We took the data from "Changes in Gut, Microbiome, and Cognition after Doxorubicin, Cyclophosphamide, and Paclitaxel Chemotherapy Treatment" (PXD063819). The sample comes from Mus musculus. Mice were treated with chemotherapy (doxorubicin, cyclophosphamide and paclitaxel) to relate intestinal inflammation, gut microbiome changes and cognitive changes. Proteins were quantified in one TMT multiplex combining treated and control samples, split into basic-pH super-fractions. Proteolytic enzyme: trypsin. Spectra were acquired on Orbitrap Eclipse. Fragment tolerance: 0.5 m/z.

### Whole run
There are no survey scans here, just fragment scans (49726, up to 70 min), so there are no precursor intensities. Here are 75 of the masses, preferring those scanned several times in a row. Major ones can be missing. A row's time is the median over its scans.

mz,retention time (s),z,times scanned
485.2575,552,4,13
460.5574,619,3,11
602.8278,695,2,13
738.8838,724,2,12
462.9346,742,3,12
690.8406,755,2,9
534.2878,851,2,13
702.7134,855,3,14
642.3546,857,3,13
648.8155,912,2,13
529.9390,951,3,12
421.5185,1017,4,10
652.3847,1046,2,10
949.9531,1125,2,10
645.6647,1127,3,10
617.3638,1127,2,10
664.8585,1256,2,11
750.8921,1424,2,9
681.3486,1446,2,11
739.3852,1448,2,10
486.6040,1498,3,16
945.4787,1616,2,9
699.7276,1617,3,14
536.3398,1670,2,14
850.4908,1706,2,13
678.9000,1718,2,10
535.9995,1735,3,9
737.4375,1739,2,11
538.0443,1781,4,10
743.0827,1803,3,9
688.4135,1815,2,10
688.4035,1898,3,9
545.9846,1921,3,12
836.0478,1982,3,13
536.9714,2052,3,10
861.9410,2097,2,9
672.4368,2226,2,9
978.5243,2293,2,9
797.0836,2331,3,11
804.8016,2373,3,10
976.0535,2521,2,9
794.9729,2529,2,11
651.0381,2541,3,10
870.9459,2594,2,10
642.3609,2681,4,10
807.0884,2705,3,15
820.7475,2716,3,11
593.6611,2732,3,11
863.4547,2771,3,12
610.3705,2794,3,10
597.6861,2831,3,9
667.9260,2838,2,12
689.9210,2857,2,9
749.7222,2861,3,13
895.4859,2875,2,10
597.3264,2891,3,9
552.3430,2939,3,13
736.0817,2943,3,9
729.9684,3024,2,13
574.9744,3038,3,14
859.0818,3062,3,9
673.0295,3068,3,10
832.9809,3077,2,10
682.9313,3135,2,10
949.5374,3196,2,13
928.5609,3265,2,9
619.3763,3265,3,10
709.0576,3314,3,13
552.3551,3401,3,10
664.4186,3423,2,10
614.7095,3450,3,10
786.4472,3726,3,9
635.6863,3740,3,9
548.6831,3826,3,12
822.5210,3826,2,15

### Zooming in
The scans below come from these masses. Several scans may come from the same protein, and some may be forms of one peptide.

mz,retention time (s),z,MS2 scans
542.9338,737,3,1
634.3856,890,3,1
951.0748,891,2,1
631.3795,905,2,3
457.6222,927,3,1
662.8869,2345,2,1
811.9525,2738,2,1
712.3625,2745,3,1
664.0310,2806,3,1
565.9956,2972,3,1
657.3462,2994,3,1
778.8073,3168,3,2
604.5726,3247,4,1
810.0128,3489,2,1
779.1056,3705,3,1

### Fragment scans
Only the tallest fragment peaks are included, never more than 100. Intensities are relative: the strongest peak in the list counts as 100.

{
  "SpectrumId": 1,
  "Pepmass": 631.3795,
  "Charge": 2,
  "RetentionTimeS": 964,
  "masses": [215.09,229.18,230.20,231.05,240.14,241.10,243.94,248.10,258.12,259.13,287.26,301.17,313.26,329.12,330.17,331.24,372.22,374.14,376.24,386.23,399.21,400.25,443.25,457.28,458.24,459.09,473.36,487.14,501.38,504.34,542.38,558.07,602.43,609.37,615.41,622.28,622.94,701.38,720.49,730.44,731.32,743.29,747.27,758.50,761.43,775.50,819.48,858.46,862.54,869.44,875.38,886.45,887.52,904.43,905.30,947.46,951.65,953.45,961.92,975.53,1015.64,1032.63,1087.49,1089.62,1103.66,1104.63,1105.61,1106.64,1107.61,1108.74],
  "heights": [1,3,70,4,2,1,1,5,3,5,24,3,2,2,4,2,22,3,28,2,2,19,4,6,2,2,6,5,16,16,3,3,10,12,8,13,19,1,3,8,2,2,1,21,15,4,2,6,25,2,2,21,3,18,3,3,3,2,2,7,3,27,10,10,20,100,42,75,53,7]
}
Possible peptides:
#1 [TMT6plex]-GLTEQQK[TMT6plex]: confident
Matched peaks:
- 376.24: y1
- 862.54: y5
- 287.26: b1
- 372.22: a2 or y4-H2O(2+)
- 758.50: b5
- 886.45: b6
- 400.25: b2
- 501.38: b3
- 504.34: y2
- 761.43: y4
- 622.28: p-H2O(2+)
- 730.44: a5
- 615.41: y3-NH3
- 975.53: y6
- 858.46: a6
- 473.36: a3
- 259.13: a1
- 887.52: b6 13C
- 869.44: b6-NH3

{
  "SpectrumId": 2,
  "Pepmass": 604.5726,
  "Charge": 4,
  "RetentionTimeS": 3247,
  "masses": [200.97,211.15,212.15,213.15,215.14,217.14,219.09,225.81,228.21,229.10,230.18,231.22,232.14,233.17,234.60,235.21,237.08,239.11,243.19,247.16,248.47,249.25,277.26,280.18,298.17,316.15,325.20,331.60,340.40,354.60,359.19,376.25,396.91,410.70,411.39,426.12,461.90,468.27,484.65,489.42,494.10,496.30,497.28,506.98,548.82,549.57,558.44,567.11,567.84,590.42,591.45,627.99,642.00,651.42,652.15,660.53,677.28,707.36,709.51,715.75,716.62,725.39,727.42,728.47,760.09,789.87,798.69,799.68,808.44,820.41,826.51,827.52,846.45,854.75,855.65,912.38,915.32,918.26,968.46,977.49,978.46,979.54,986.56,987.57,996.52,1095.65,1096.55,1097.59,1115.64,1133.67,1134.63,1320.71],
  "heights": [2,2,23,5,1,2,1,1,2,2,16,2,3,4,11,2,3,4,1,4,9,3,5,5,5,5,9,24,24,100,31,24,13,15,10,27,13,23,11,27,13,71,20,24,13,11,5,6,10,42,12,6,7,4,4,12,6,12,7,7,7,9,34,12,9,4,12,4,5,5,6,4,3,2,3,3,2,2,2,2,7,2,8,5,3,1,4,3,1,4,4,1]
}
Possible peptides:
#1 [TMT6plex]-EHPNLFEWFC[Carbamidomethyl]VHTLK[TMT6plex]: confident
Matched peaks:
- 354.60: b4(2+)
- 496.30: b2
- 590.42: y3
- 727.42: y4
- 359.19: b1
- 489.42: y2
- 376.25: y1
- 468.27: a2
- 497.28: b2 13C
- 410.70: b5(2+)
- 548.82: b7(2+)
- 798.69: y10(2+)
- 591.45: y3 13C
- 660.53: y8(2+)
- 728.47: y4 13C
- 707.36: b4
- 986.56: y6
- 709.51: y4-H2O
- 642.00: b8(2+)
- 826.51: y5
- 987.57: y6 13C
- 820.41: b5
- 808.44: y5-H2O
- 1096.55: b7
- 827.52: y5 13C
- 1133.67: y7
- 1097.59: b7 13C
- 968.46: y6-H2O

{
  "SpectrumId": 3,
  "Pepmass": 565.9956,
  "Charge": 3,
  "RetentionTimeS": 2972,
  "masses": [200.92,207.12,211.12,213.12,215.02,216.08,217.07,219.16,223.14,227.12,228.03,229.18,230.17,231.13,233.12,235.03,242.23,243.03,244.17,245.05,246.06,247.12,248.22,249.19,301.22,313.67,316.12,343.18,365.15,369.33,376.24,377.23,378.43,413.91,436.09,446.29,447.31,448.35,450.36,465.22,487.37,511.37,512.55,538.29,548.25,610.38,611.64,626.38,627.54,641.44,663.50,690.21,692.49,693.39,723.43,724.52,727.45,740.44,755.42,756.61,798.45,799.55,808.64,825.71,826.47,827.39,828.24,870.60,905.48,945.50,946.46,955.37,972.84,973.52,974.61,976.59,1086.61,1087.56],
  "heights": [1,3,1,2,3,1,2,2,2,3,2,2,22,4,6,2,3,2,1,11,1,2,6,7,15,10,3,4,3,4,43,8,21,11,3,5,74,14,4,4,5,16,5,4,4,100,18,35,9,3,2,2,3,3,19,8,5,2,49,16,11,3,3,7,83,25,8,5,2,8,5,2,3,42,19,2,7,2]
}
Possible peptides:
#1 [TMT6plex]-APIDEAFLYAK[TMT6plex]: confident
Matched peaks:
- 610.38: y3
- 826.47: b6
- 447.31: y2
- 755.42: b5
- 376.24: y1
- 973.52: b7
- 626.38: b4
- 827.39: b6 13C
- 378.43: b5(2+)
- 723.43: y4
- 974.61: b7 13C
- 511.37: b3
- 756.61: b5 13C
- 301.22: b1
- 448.35: y2 13C
- 413.91: b6(2+)
- 313.67: b4(2+)
- 627.54: b4 13C
- 377.23: y1 13C
- 724.52: y4 13C
- 1086.61: b8
- 487.37: b7(2+)
- 870.60: y5
- 512.55: b3 13C
- 369.33: b5-H2O(2+)
- 1087.56: b8 13C

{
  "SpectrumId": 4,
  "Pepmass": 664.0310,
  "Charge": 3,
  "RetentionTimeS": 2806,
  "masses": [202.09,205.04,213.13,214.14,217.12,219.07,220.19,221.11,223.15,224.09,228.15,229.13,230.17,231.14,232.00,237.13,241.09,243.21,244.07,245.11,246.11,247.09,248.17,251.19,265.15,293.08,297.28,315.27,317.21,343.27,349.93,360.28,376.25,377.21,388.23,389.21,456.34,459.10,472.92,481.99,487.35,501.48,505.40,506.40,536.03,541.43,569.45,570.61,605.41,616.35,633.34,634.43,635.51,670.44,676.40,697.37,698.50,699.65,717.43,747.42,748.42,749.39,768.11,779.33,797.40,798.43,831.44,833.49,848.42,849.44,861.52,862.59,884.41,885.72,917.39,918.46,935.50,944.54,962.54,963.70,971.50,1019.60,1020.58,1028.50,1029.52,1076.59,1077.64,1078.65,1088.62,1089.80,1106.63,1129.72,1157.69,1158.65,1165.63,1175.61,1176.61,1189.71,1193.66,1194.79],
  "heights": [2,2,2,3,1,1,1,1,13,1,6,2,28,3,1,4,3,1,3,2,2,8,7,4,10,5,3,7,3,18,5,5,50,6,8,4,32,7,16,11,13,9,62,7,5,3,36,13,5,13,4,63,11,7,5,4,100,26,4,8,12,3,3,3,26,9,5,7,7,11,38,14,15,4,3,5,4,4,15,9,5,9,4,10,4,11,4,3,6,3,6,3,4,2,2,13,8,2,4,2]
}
Possible peptides:
#1 [TMT6plex]-LLLEYTGSSYEEK[TMT6plex]: confident
Matched peaks:
- 698.50: b4
- 634.43: y3
- 505.40: y2
- 376.25: y1
- 861.52: b5
- 569.45: b3
- 456.34: b2
- 797.40: y4
- 699.65: b4 13C
- 343.27: b1
- 472.92: b6-H2O(2+)
- 884.41: y5
- 962.54: b6
- 862.59: b5 13C
- 616.35: y3-H2O
- 1175.61: b9-H2O
- 570.61: b3 13C
- 487.35: y2-H2O
- 481.99: b6(2+)
- 635.51: y3 13C
- 1028.50: y7
- 1019.60: b7
- 963.70: b6 13C
- 798.43: y4 13C
- 501.48: b7-H2O(2+)
- 1176.61: b9-H2O 13C
- 506.40: y2 13C
- 315.27: a1
- 1088.62: b8-H2O
- 1106.63: b8
- 377.21: y1 13C
- 971.50: y6
- 1193.66: b9
- 1020.58: b7 13C
- 1029.52: y7 13C
- 944.54: b6-H2O
- 1089.80: b8-H2O 13C
- 541.43: a3
- 1194.79: b9 13C

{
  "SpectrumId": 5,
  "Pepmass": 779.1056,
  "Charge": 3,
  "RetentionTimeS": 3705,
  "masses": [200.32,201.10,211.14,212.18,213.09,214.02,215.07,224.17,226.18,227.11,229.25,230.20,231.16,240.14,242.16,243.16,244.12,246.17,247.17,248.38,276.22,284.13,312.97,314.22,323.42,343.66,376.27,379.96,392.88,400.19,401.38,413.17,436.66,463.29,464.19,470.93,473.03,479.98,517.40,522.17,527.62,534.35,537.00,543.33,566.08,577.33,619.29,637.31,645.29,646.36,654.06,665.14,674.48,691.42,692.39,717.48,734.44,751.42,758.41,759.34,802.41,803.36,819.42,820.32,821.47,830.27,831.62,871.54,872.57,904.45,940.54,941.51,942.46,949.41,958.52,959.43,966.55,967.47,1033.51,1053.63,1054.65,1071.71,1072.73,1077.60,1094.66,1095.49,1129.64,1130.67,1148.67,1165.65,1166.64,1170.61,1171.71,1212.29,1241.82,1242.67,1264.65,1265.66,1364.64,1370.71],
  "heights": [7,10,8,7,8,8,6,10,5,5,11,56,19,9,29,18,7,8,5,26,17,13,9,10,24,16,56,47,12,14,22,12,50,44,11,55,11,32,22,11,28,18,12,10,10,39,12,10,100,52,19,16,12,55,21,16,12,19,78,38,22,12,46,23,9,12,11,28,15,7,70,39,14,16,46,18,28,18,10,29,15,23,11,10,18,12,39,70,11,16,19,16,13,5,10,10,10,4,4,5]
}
Possible peptides:
#1 [TMT6plex]-ASEQILSLVAQFQNNSK[TMT6plex]: confident
Matched peaks:
- 645.29: b4
- 758.41: b5
- 940.54: b7-H2O
- 376.27: y1
- 691.42: y4
- 646.36: b4 13C
- 819.42: y5
- 958.52: b7
- 463.29: y2
- 577.33: y3
- 941.51: b7-H2O 13C
- 759.34: b5 13C
- 1053.63: b8-H2O
- 966.55: y6
- 871.54: b6
- 820.32: y5 13C
- 1071.71: b8
- 517.40: b3
- 802.41: y5-NH3
- 692.39: y4 13C
- 967.47: y6 13C
- 959.43: b7 13C
- 1094.66: y7
- 1170.61: b9
- 1165.65: y8
- 872.57: b6 13C
- 1054.65: b8-H2O 13C
- 1171.71: b9 13C
- 803.36: y5-NH3 13C
- 1095.49: y7 13C
- 464.19: y2 13C
- 1072.73: b8 13C
- 1241.82: b10
- 1264.65: y9
- 1265.66: y9 13C

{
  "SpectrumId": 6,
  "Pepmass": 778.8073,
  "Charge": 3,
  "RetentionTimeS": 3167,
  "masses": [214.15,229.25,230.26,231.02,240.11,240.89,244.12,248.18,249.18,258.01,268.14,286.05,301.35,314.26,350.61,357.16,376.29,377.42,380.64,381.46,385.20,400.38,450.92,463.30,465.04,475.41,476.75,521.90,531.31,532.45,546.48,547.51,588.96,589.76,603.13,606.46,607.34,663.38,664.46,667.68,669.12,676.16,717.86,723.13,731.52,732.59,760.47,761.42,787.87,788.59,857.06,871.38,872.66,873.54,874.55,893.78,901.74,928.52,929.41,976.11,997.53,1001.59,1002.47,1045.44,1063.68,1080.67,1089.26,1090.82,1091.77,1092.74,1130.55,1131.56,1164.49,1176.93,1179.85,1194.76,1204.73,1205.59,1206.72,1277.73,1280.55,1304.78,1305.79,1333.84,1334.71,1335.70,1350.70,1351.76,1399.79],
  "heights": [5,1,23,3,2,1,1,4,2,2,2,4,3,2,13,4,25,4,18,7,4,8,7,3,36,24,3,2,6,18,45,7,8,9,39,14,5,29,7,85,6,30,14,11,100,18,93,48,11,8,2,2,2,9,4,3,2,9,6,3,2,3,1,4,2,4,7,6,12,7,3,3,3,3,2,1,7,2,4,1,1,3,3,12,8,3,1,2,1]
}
Possible peptides:
#1 [TMT6plex]-LK[TMT6plex]VEYLEQLPGMVK[TMT6plex]: confident
Matched peaks:
- 731.52: b8(2+)
- 760.47: y5
- 667.68: b7(2+)
- 761.42: y5 13C
- 546.48: b5(2+)
- 603.13: b6(2+)
- 465.04: b4(2+)
- 663.38: y4
- 376.29: y1
- 475.41: y2
- 380.64: y5(2+)
- 606.46: y3
- 350.61: b2(2+)
- 1091.77: b5
- 1333.84: b7
- 787.87: b9(2+)
- 873.54: y6
- 928.52: b4
- 400.38: b3(2+)
- 1334.71: b7 13C
- 664.46: y4 13C
- 1092.74: b5 13C
- 1204.73: b6
- 929.41: b4 13C
- 607.34: y3 13C
- 874.55: y6 13C
- 377.42: y1 13C
- 1001.59: y7
- 1063.68: a5
- 1205.59: b6 13C
- 1002.47: y7 13C

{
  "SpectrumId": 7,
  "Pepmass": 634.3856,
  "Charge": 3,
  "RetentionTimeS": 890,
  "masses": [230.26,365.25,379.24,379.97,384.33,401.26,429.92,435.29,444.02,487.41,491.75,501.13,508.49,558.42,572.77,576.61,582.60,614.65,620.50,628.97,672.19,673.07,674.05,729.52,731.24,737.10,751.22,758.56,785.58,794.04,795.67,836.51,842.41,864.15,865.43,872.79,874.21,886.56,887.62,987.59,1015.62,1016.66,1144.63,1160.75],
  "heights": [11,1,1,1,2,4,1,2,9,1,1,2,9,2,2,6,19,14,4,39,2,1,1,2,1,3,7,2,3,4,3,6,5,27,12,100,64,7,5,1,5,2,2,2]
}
Possible peptides:
#1 [TMT6plex]-GK[TMT6plex]LEEQK[TMT6plex]PER: confident
Matched peaks:
- 864.15: b9(2+)
- 508.49: y6(2+) or b5(2+)
- 444.02: y5(2+) or b4(2+)
- 751.22: b7(2+)
- 401.26: y3
- 620.50: y8-H2O(2+)
- 758.56: y4
- 1144.63: y7

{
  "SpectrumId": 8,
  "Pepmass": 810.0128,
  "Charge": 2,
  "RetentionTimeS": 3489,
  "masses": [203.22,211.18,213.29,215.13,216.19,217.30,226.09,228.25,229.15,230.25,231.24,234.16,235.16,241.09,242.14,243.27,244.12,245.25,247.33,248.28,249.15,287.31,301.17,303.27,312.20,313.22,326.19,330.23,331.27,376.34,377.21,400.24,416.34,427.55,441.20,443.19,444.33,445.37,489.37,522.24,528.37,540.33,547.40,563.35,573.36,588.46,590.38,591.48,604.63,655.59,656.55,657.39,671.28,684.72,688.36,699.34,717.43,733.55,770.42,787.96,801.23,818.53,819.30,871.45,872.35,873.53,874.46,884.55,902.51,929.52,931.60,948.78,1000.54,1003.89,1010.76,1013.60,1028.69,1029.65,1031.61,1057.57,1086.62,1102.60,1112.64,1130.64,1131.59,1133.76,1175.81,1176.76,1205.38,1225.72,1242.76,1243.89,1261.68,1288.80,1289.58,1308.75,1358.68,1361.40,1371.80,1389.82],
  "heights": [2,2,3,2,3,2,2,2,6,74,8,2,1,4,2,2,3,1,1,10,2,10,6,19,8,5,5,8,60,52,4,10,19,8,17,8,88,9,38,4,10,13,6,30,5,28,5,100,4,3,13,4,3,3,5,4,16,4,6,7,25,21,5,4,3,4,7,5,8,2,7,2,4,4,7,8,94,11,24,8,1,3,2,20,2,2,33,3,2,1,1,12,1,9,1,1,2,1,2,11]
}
Possible peptides:
#1 [TMT6plex]-TLFPLTEVIK[TMT6plex]: confident
Matched peaks:
- 591.48: b3
- 1028.69: y7
- 444.33: b2
- 331.27: b1
- 376.34: y1
- 489.37: y2
- 1175.81: y8
- 563.35: a3
- 588.46: y3
- 801.23: p-H2O(2+)
- 1031.61: b7
- 818.53: y5
- 1130.64: b8
- 303.27: a1
- 416.34: a2
- 717.43: y4
- 1243.89: b9
- 1029.65: y7 13C
- 445.37: b2 13C
- 1288.80: y9
- 902.51: b6
- 1013.60: b7-H2O
- 931.60: y6
- 1010.76: y7-H2O
- 688.36: b4
- 884.55: b6-H2O
- 573.36: b3-H2O
- 377.21: y1 13C
- 1176.76: y8 13C
- 1131.59: b8 13C
- 1112.64: b8-H2O
- 1225.72: b9-H2O

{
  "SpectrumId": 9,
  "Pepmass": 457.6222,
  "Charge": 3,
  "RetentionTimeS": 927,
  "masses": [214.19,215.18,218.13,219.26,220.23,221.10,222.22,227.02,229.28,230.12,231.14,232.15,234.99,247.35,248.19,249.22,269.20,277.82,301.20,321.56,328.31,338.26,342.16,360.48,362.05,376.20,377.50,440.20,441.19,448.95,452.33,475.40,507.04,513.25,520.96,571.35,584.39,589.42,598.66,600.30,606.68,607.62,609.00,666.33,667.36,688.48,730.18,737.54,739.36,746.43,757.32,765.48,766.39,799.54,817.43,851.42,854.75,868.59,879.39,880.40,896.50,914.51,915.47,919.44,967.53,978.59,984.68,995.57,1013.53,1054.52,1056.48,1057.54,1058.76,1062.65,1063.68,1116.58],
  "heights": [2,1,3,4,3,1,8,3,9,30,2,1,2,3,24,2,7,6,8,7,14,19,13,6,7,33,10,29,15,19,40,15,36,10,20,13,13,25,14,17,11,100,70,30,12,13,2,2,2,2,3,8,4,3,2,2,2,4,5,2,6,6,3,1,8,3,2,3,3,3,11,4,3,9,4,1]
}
Possible peptides:
#1 [TMT6plex]-ARPEVNVK[TMT6plex]: confident
Matched peaks:
- 376.20: y1
- 589.42: y3
- 448.95: b6(2+) or y6-H2O(2+)
- 475.40: y2
- 342.16: b4(2+)
- 688.48: y4
- 571.35: y3-H2O
- 229.28: b2(2+)
- 765.48: b5-NH3
- 301.20: b1
- 914.51: y6
- 277.82: b3(2+)
- 896.50: b6
- 766.39: b5-NH3 13C
- 799.54: y5-H2O
- 978.59: b7-NH3
- 915.47: y6 13C
- 995.57: b7
- 817.43: y5

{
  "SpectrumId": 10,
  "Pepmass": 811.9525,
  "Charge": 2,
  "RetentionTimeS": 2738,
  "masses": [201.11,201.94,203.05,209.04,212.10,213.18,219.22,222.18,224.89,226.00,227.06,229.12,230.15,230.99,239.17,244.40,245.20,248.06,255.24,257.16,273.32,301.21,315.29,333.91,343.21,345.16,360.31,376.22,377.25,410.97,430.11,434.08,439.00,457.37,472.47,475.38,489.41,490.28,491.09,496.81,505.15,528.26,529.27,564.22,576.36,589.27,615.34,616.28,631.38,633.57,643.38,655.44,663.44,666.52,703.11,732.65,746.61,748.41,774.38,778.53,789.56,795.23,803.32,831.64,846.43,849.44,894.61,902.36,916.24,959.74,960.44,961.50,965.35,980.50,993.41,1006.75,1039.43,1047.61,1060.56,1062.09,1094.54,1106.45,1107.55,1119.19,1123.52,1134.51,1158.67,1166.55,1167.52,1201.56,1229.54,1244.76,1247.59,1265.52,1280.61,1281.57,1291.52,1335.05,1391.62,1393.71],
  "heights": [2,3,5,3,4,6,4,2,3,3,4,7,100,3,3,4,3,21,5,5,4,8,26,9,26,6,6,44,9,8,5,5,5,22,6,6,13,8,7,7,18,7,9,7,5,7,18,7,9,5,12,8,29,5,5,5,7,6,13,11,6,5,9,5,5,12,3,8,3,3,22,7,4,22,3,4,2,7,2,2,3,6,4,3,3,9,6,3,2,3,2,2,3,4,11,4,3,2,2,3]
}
Possible peptides:
#1 [TMT6plex]-INWMADSSLK[TMT6plex]: confident
Matched peaks:
- 376.22: y1
- 663.44: y4
- 343.21: b1
- 315.29: a1
- 960.44: b6
- 980.50: y7
- 457.37: b2
- 615.34: a3
- 774.38: b4
- 489.41: y2
- 643.38: b3
- 849.44: y6
- 778.53: y5
- 1280.61: y9
- 1134.51: b8
- 377.25: y1 13C
- 961.50: b6 13C
- 1047.61: b7
- 576.36: y3
- 1281.57: y9 13C
- 1247.59: b9
- 1166.55: y8
- 1167.52: y8 13C
- 1229.54: b9-H2O

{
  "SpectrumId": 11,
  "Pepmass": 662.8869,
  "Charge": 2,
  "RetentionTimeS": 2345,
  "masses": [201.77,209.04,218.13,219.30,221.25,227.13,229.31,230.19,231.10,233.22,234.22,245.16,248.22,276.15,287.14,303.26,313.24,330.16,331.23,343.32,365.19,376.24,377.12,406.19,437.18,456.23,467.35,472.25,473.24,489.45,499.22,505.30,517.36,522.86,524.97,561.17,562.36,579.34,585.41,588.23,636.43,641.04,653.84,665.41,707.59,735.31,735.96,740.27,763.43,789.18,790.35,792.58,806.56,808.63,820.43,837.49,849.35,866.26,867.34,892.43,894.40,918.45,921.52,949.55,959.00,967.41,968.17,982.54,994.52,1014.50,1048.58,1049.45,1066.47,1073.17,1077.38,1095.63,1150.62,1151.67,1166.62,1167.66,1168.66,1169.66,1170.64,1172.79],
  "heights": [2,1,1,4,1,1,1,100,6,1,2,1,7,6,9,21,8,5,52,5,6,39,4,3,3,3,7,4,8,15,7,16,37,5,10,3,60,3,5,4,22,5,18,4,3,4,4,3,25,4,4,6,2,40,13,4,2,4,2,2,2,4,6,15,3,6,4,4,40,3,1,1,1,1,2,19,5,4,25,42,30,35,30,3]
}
Possible peptides:
#1 [TMT6plex]-TWFVGEK[TMT6plex]: confident
Matched peaks:
- 562.36: y3
- 331.23: b1
- 994.52: y6
- 808.63: y5
- 376.24: y1
- 517.36: b2
- 763.43: b4
- 636.43: a3
- 303.26: a1
- 653.84: p-H2O(2+)
- 505.30: y2
- 949.55: b6
- 820.43: b5
- 499.22: b2-H2O
- 921.52: a6
- 377.12: y1 13C

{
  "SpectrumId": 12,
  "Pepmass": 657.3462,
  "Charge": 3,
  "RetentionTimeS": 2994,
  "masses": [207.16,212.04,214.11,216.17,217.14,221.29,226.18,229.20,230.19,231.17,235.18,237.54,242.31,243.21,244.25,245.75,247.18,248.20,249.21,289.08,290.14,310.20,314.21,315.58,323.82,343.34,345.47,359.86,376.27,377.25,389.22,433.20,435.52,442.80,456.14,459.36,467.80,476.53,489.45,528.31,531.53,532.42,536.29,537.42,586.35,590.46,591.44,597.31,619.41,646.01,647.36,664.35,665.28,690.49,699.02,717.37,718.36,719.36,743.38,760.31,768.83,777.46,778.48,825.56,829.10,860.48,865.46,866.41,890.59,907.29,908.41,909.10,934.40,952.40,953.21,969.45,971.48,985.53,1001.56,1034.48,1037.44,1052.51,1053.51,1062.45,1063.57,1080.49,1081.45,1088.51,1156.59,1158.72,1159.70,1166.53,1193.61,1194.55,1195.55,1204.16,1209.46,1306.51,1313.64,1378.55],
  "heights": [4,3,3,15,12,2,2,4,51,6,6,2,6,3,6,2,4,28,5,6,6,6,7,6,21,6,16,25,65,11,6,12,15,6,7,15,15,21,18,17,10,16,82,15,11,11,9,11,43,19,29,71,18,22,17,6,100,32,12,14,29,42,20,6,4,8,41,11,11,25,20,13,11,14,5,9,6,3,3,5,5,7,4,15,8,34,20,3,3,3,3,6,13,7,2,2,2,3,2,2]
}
Possible peptides:
#1 [TMT6plex]-NDC[Carbamidomethyl]VFSQLLQC[Carbamidomethyl]K[TMT6plex]: confident
Matched peaks:
- 718.36: b4
- 536.29: y2
- 664.35: y3
- 376.27: y1
- 230.19: b2(2+)
- 619.41: b3
- 777.46: y4
- 865.46: b5
- 1080.49: b7
- 719.36: b4 13C
- 647.36: y3-NH3
- 359.86: b4(2+)
- 778.48: y4 13C
- 1081.45: b7 13C
- 665.28: y3 13C
- 537.42: y2 13C
- 459.36: b2
- 467.80: b6-H2O(2+)
- 1062.45: b7-H2O
- 952.40: b6
- 1193.61: b8
- 934.40: b6-H2O
- 890.59: y5
- 866.41: b5 13C
- 597.31: b8(2+)
- 377.25: y1 13C
- 1063.57: b7-H2O 13C
- 1194.55: b8 13C
- 389.22: y4(2+)
- 953.21: b6 13C
- 1001.56: y6-NH3

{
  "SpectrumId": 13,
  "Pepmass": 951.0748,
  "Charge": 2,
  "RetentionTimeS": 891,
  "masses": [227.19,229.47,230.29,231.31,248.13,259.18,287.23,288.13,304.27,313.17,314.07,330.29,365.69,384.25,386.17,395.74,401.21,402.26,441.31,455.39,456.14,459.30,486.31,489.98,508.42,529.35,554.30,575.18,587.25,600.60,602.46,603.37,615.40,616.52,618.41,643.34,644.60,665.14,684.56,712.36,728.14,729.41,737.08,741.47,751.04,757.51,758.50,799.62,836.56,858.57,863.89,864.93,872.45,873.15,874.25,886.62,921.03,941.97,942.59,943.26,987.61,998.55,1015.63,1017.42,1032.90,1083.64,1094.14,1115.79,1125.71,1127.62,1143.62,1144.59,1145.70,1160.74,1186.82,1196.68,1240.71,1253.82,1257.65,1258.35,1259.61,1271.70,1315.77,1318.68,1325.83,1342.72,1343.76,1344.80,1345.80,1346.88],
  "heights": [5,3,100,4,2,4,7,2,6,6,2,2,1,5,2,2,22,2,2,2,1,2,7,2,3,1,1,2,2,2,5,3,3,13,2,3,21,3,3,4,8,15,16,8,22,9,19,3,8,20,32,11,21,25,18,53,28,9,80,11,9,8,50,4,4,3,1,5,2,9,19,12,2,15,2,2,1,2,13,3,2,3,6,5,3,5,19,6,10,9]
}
Same neutral mass as scan 7, in a different charge state and at about the same time. Shared peaks include that scan's b7(2+), b9(2+), y3, y4 and y7.
Possible peptides:
#1 [TMT6plex]-GK[TMT6plex]LEEQK[TMT6plex]PER: confident
Matched peaks:
- 886.62: b4 or y5
- 1015.63: y6
- 863.89: b9(2+)
- 401.21: y3
- 751.04: b7(2+)
- 644.60: b2
- 858.57: a4
- 758.50: y4
- 1143.62: b6
- 729.41: a3
- 1257.65: y8
- 616.52: a2
- 1144.59: y7
- 1127.62: y7-NH3
- 757.51: b3
- 987.61: a5
- 941.97: p-H2O(2+)
- 741.47: y4-NH3
- 287.23: b1
- 304.27: y2
- 1115.79: a6
- 384.25: y3-NH3
- 259.18: a1
- 1125.71: b6-H2O
- 402.26: y3 13C
- 1145.70: y7 13C

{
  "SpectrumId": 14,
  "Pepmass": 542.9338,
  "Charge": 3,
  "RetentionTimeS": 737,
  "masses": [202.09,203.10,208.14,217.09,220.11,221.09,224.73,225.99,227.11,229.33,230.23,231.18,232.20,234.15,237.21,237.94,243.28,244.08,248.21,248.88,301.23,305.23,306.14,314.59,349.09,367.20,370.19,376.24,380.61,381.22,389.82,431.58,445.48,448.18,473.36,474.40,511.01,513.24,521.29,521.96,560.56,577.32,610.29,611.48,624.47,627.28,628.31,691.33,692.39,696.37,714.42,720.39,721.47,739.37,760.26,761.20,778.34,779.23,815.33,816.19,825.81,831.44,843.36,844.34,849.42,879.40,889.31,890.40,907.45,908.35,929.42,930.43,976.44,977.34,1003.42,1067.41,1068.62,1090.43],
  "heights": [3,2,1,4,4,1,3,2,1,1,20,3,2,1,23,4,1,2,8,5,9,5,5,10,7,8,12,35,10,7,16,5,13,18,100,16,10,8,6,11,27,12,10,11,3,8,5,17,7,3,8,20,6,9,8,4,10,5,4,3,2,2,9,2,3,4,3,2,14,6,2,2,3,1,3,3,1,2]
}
Possible peptides:
#1 [TMT6plex]-AM[Oxidation]ENSEC[Carbamidomethyl]SPK[TMT6plex]: confident
Matched peaks:
- 473.36: y2
- 376.24: y1
- 560.56: y3
- 237.21: y2(2+)
- 720.39: y4
- 448.18: b2
- 691.33: b4
- 389.82: b5(2+)
- 474.40: y2 13C
- 907.45: b6
- 445.48: b6-H2O(2+)
- 577.32: b3
- 778.34: b5
- 380.61: b5-H2O(2+)
- 301.23: b1
- 692.39: b4 13C
- 721.47: y4 13C
- 908.35: b6 13C
- 779.23: b5 13C
- 849.42: y5
- 1067.41: b7
- 831.44: y5-H2O

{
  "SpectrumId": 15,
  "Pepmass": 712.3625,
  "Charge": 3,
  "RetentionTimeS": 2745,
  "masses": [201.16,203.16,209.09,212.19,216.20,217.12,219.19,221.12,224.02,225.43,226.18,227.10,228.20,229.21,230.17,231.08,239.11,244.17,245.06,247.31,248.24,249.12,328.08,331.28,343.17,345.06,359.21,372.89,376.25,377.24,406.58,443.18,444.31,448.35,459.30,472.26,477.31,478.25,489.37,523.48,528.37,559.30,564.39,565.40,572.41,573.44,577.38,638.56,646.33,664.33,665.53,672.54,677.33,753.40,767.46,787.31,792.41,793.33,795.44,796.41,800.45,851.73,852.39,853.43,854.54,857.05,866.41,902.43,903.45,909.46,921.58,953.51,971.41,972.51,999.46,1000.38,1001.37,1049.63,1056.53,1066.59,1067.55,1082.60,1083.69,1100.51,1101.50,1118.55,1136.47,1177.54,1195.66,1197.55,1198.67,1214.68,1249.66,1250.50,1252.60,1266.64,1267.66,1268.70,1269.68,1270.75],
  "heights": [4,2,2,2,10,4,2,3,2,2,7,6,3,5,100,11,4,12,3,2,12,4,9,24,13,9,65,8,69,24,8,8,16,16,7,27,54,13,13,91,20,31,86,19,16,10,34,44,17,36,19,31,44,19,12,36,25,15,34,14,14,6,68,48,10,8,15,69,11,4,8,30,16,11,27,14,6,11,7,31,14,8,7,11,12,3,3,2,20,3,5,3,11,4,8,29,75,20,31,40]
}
Possible peptides:
#1 [TMT6plex]-FAESMGFTNEDLSTK[TMT6plex]: confident
Matched peaks:
- 564.39: y3
- 376.25: y1
- 852.39: b6
- 359.21: y1-NH3
- 477.31: y2
- 853.43: b6 13C
- 677.33: y4
- 664.33: b4
- 577.38: b3
- 795.44: b5
- 672.54: b10(2+)
- 559.30: b3-H2O
- 1266.64: y9-NH3
- 999.46: b7
- 792.41: y5
- 565.40: y3 13C
- 665.53: b4 13C
- 646.33: b4-H2O
- 448.35: b2
- 793.33: y5 13C
- 1000.38: b7 13C
- 796.41: b5 13C
- 478.25: y2 13C
- 1100.51: b8
- 921.58: y6
- 459.30: y2-H2O
- 239.11: y2(2+)
- 1136.47: y8
- 1214.68: b9
- 1197.55: b9-NH3
- 1118.55: y8-H2O

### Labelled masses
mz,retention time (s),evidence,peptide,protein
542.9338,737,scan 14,[TMT6plex]-AM[Oxidation]ENSEC[Carbamidomethyl]SPK[TMT6plex],Clps
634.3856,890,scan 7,[TMT6plex]-GK[TMT6plex]LEEQK[TMT6plex]PER,Tpt1
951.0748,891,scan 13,[TMT6plex]-GK[TMT6plex]LEEQK[TMT6plex]PER,Tpt1
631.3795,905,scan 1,[TMT6plex]-GLTEQQK[TMT6plex],Xrcc5
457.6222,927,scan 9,[TMT6plex]-ARPEVNVK[TMT6plex],Lama2
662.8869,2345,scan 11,[TMT6plex]-TWFVGEK[TMT6plex],Gstm4
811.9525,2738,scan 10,[TMT6plex]-INWMADSSLK[TMT6plex],Mlycd
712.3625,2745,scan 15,[TMT6plex]-FAESMGFTNEDLSTK[TMT6plex],Aga
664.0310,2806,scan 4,[TMT6plex]-LLLEYTGSSYEEK[TMT6plex],Gstm4
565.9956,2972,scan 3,[TMT6plex]-APIDEAFLYAK[TMT6plex],Xpnpep3
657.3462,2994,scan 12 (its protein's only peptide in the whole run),[TMT6plex]-NDC[Carbamidomethyl]VFSQLLQC[Carbamidomethyl]K[TMT6plex],Ankfy1 (rests on one peptide)
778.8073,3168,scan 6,[TMT6plex]-LK[TMT6plex]VEYLEQLPGMVK[TMT6plex],Gstm4
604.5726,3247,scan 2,[TMT6plex]-EHPNLFEWFC[Carbamidomethyl]VHTLK[TMT6plex],Creld2
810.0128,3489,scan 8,[TMT6plex]-TLFPLTEVIK[TMT6plex],Xrcc5
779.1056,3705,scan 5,[TMT6plex]-ASEQILSLVAQFQNNSK[TMT6plex],Mlycd

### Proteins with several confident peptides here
- Scans 1 and 8: 2 peptides of X-ray repair cross-complementing protein 5 (Xrcc5, P27641). These scans cover residues 196-202 and 535-544 of its 732 residues.
- Scans 4, 6 and 11: 3 peptides of Glutathione S-transferase Mu 4 (Gstm4, Q8R5I6). These scans cover residues 19-31, 123-136 and 146-152 of its 218 residues.
- Scans 5 and 10: 2 peptides of Malonyl-CoA decarboxylase, mitochondrial (Mlycd, Q99J39). These scans cover residues 432-441 and 475-491 of its 492 residues.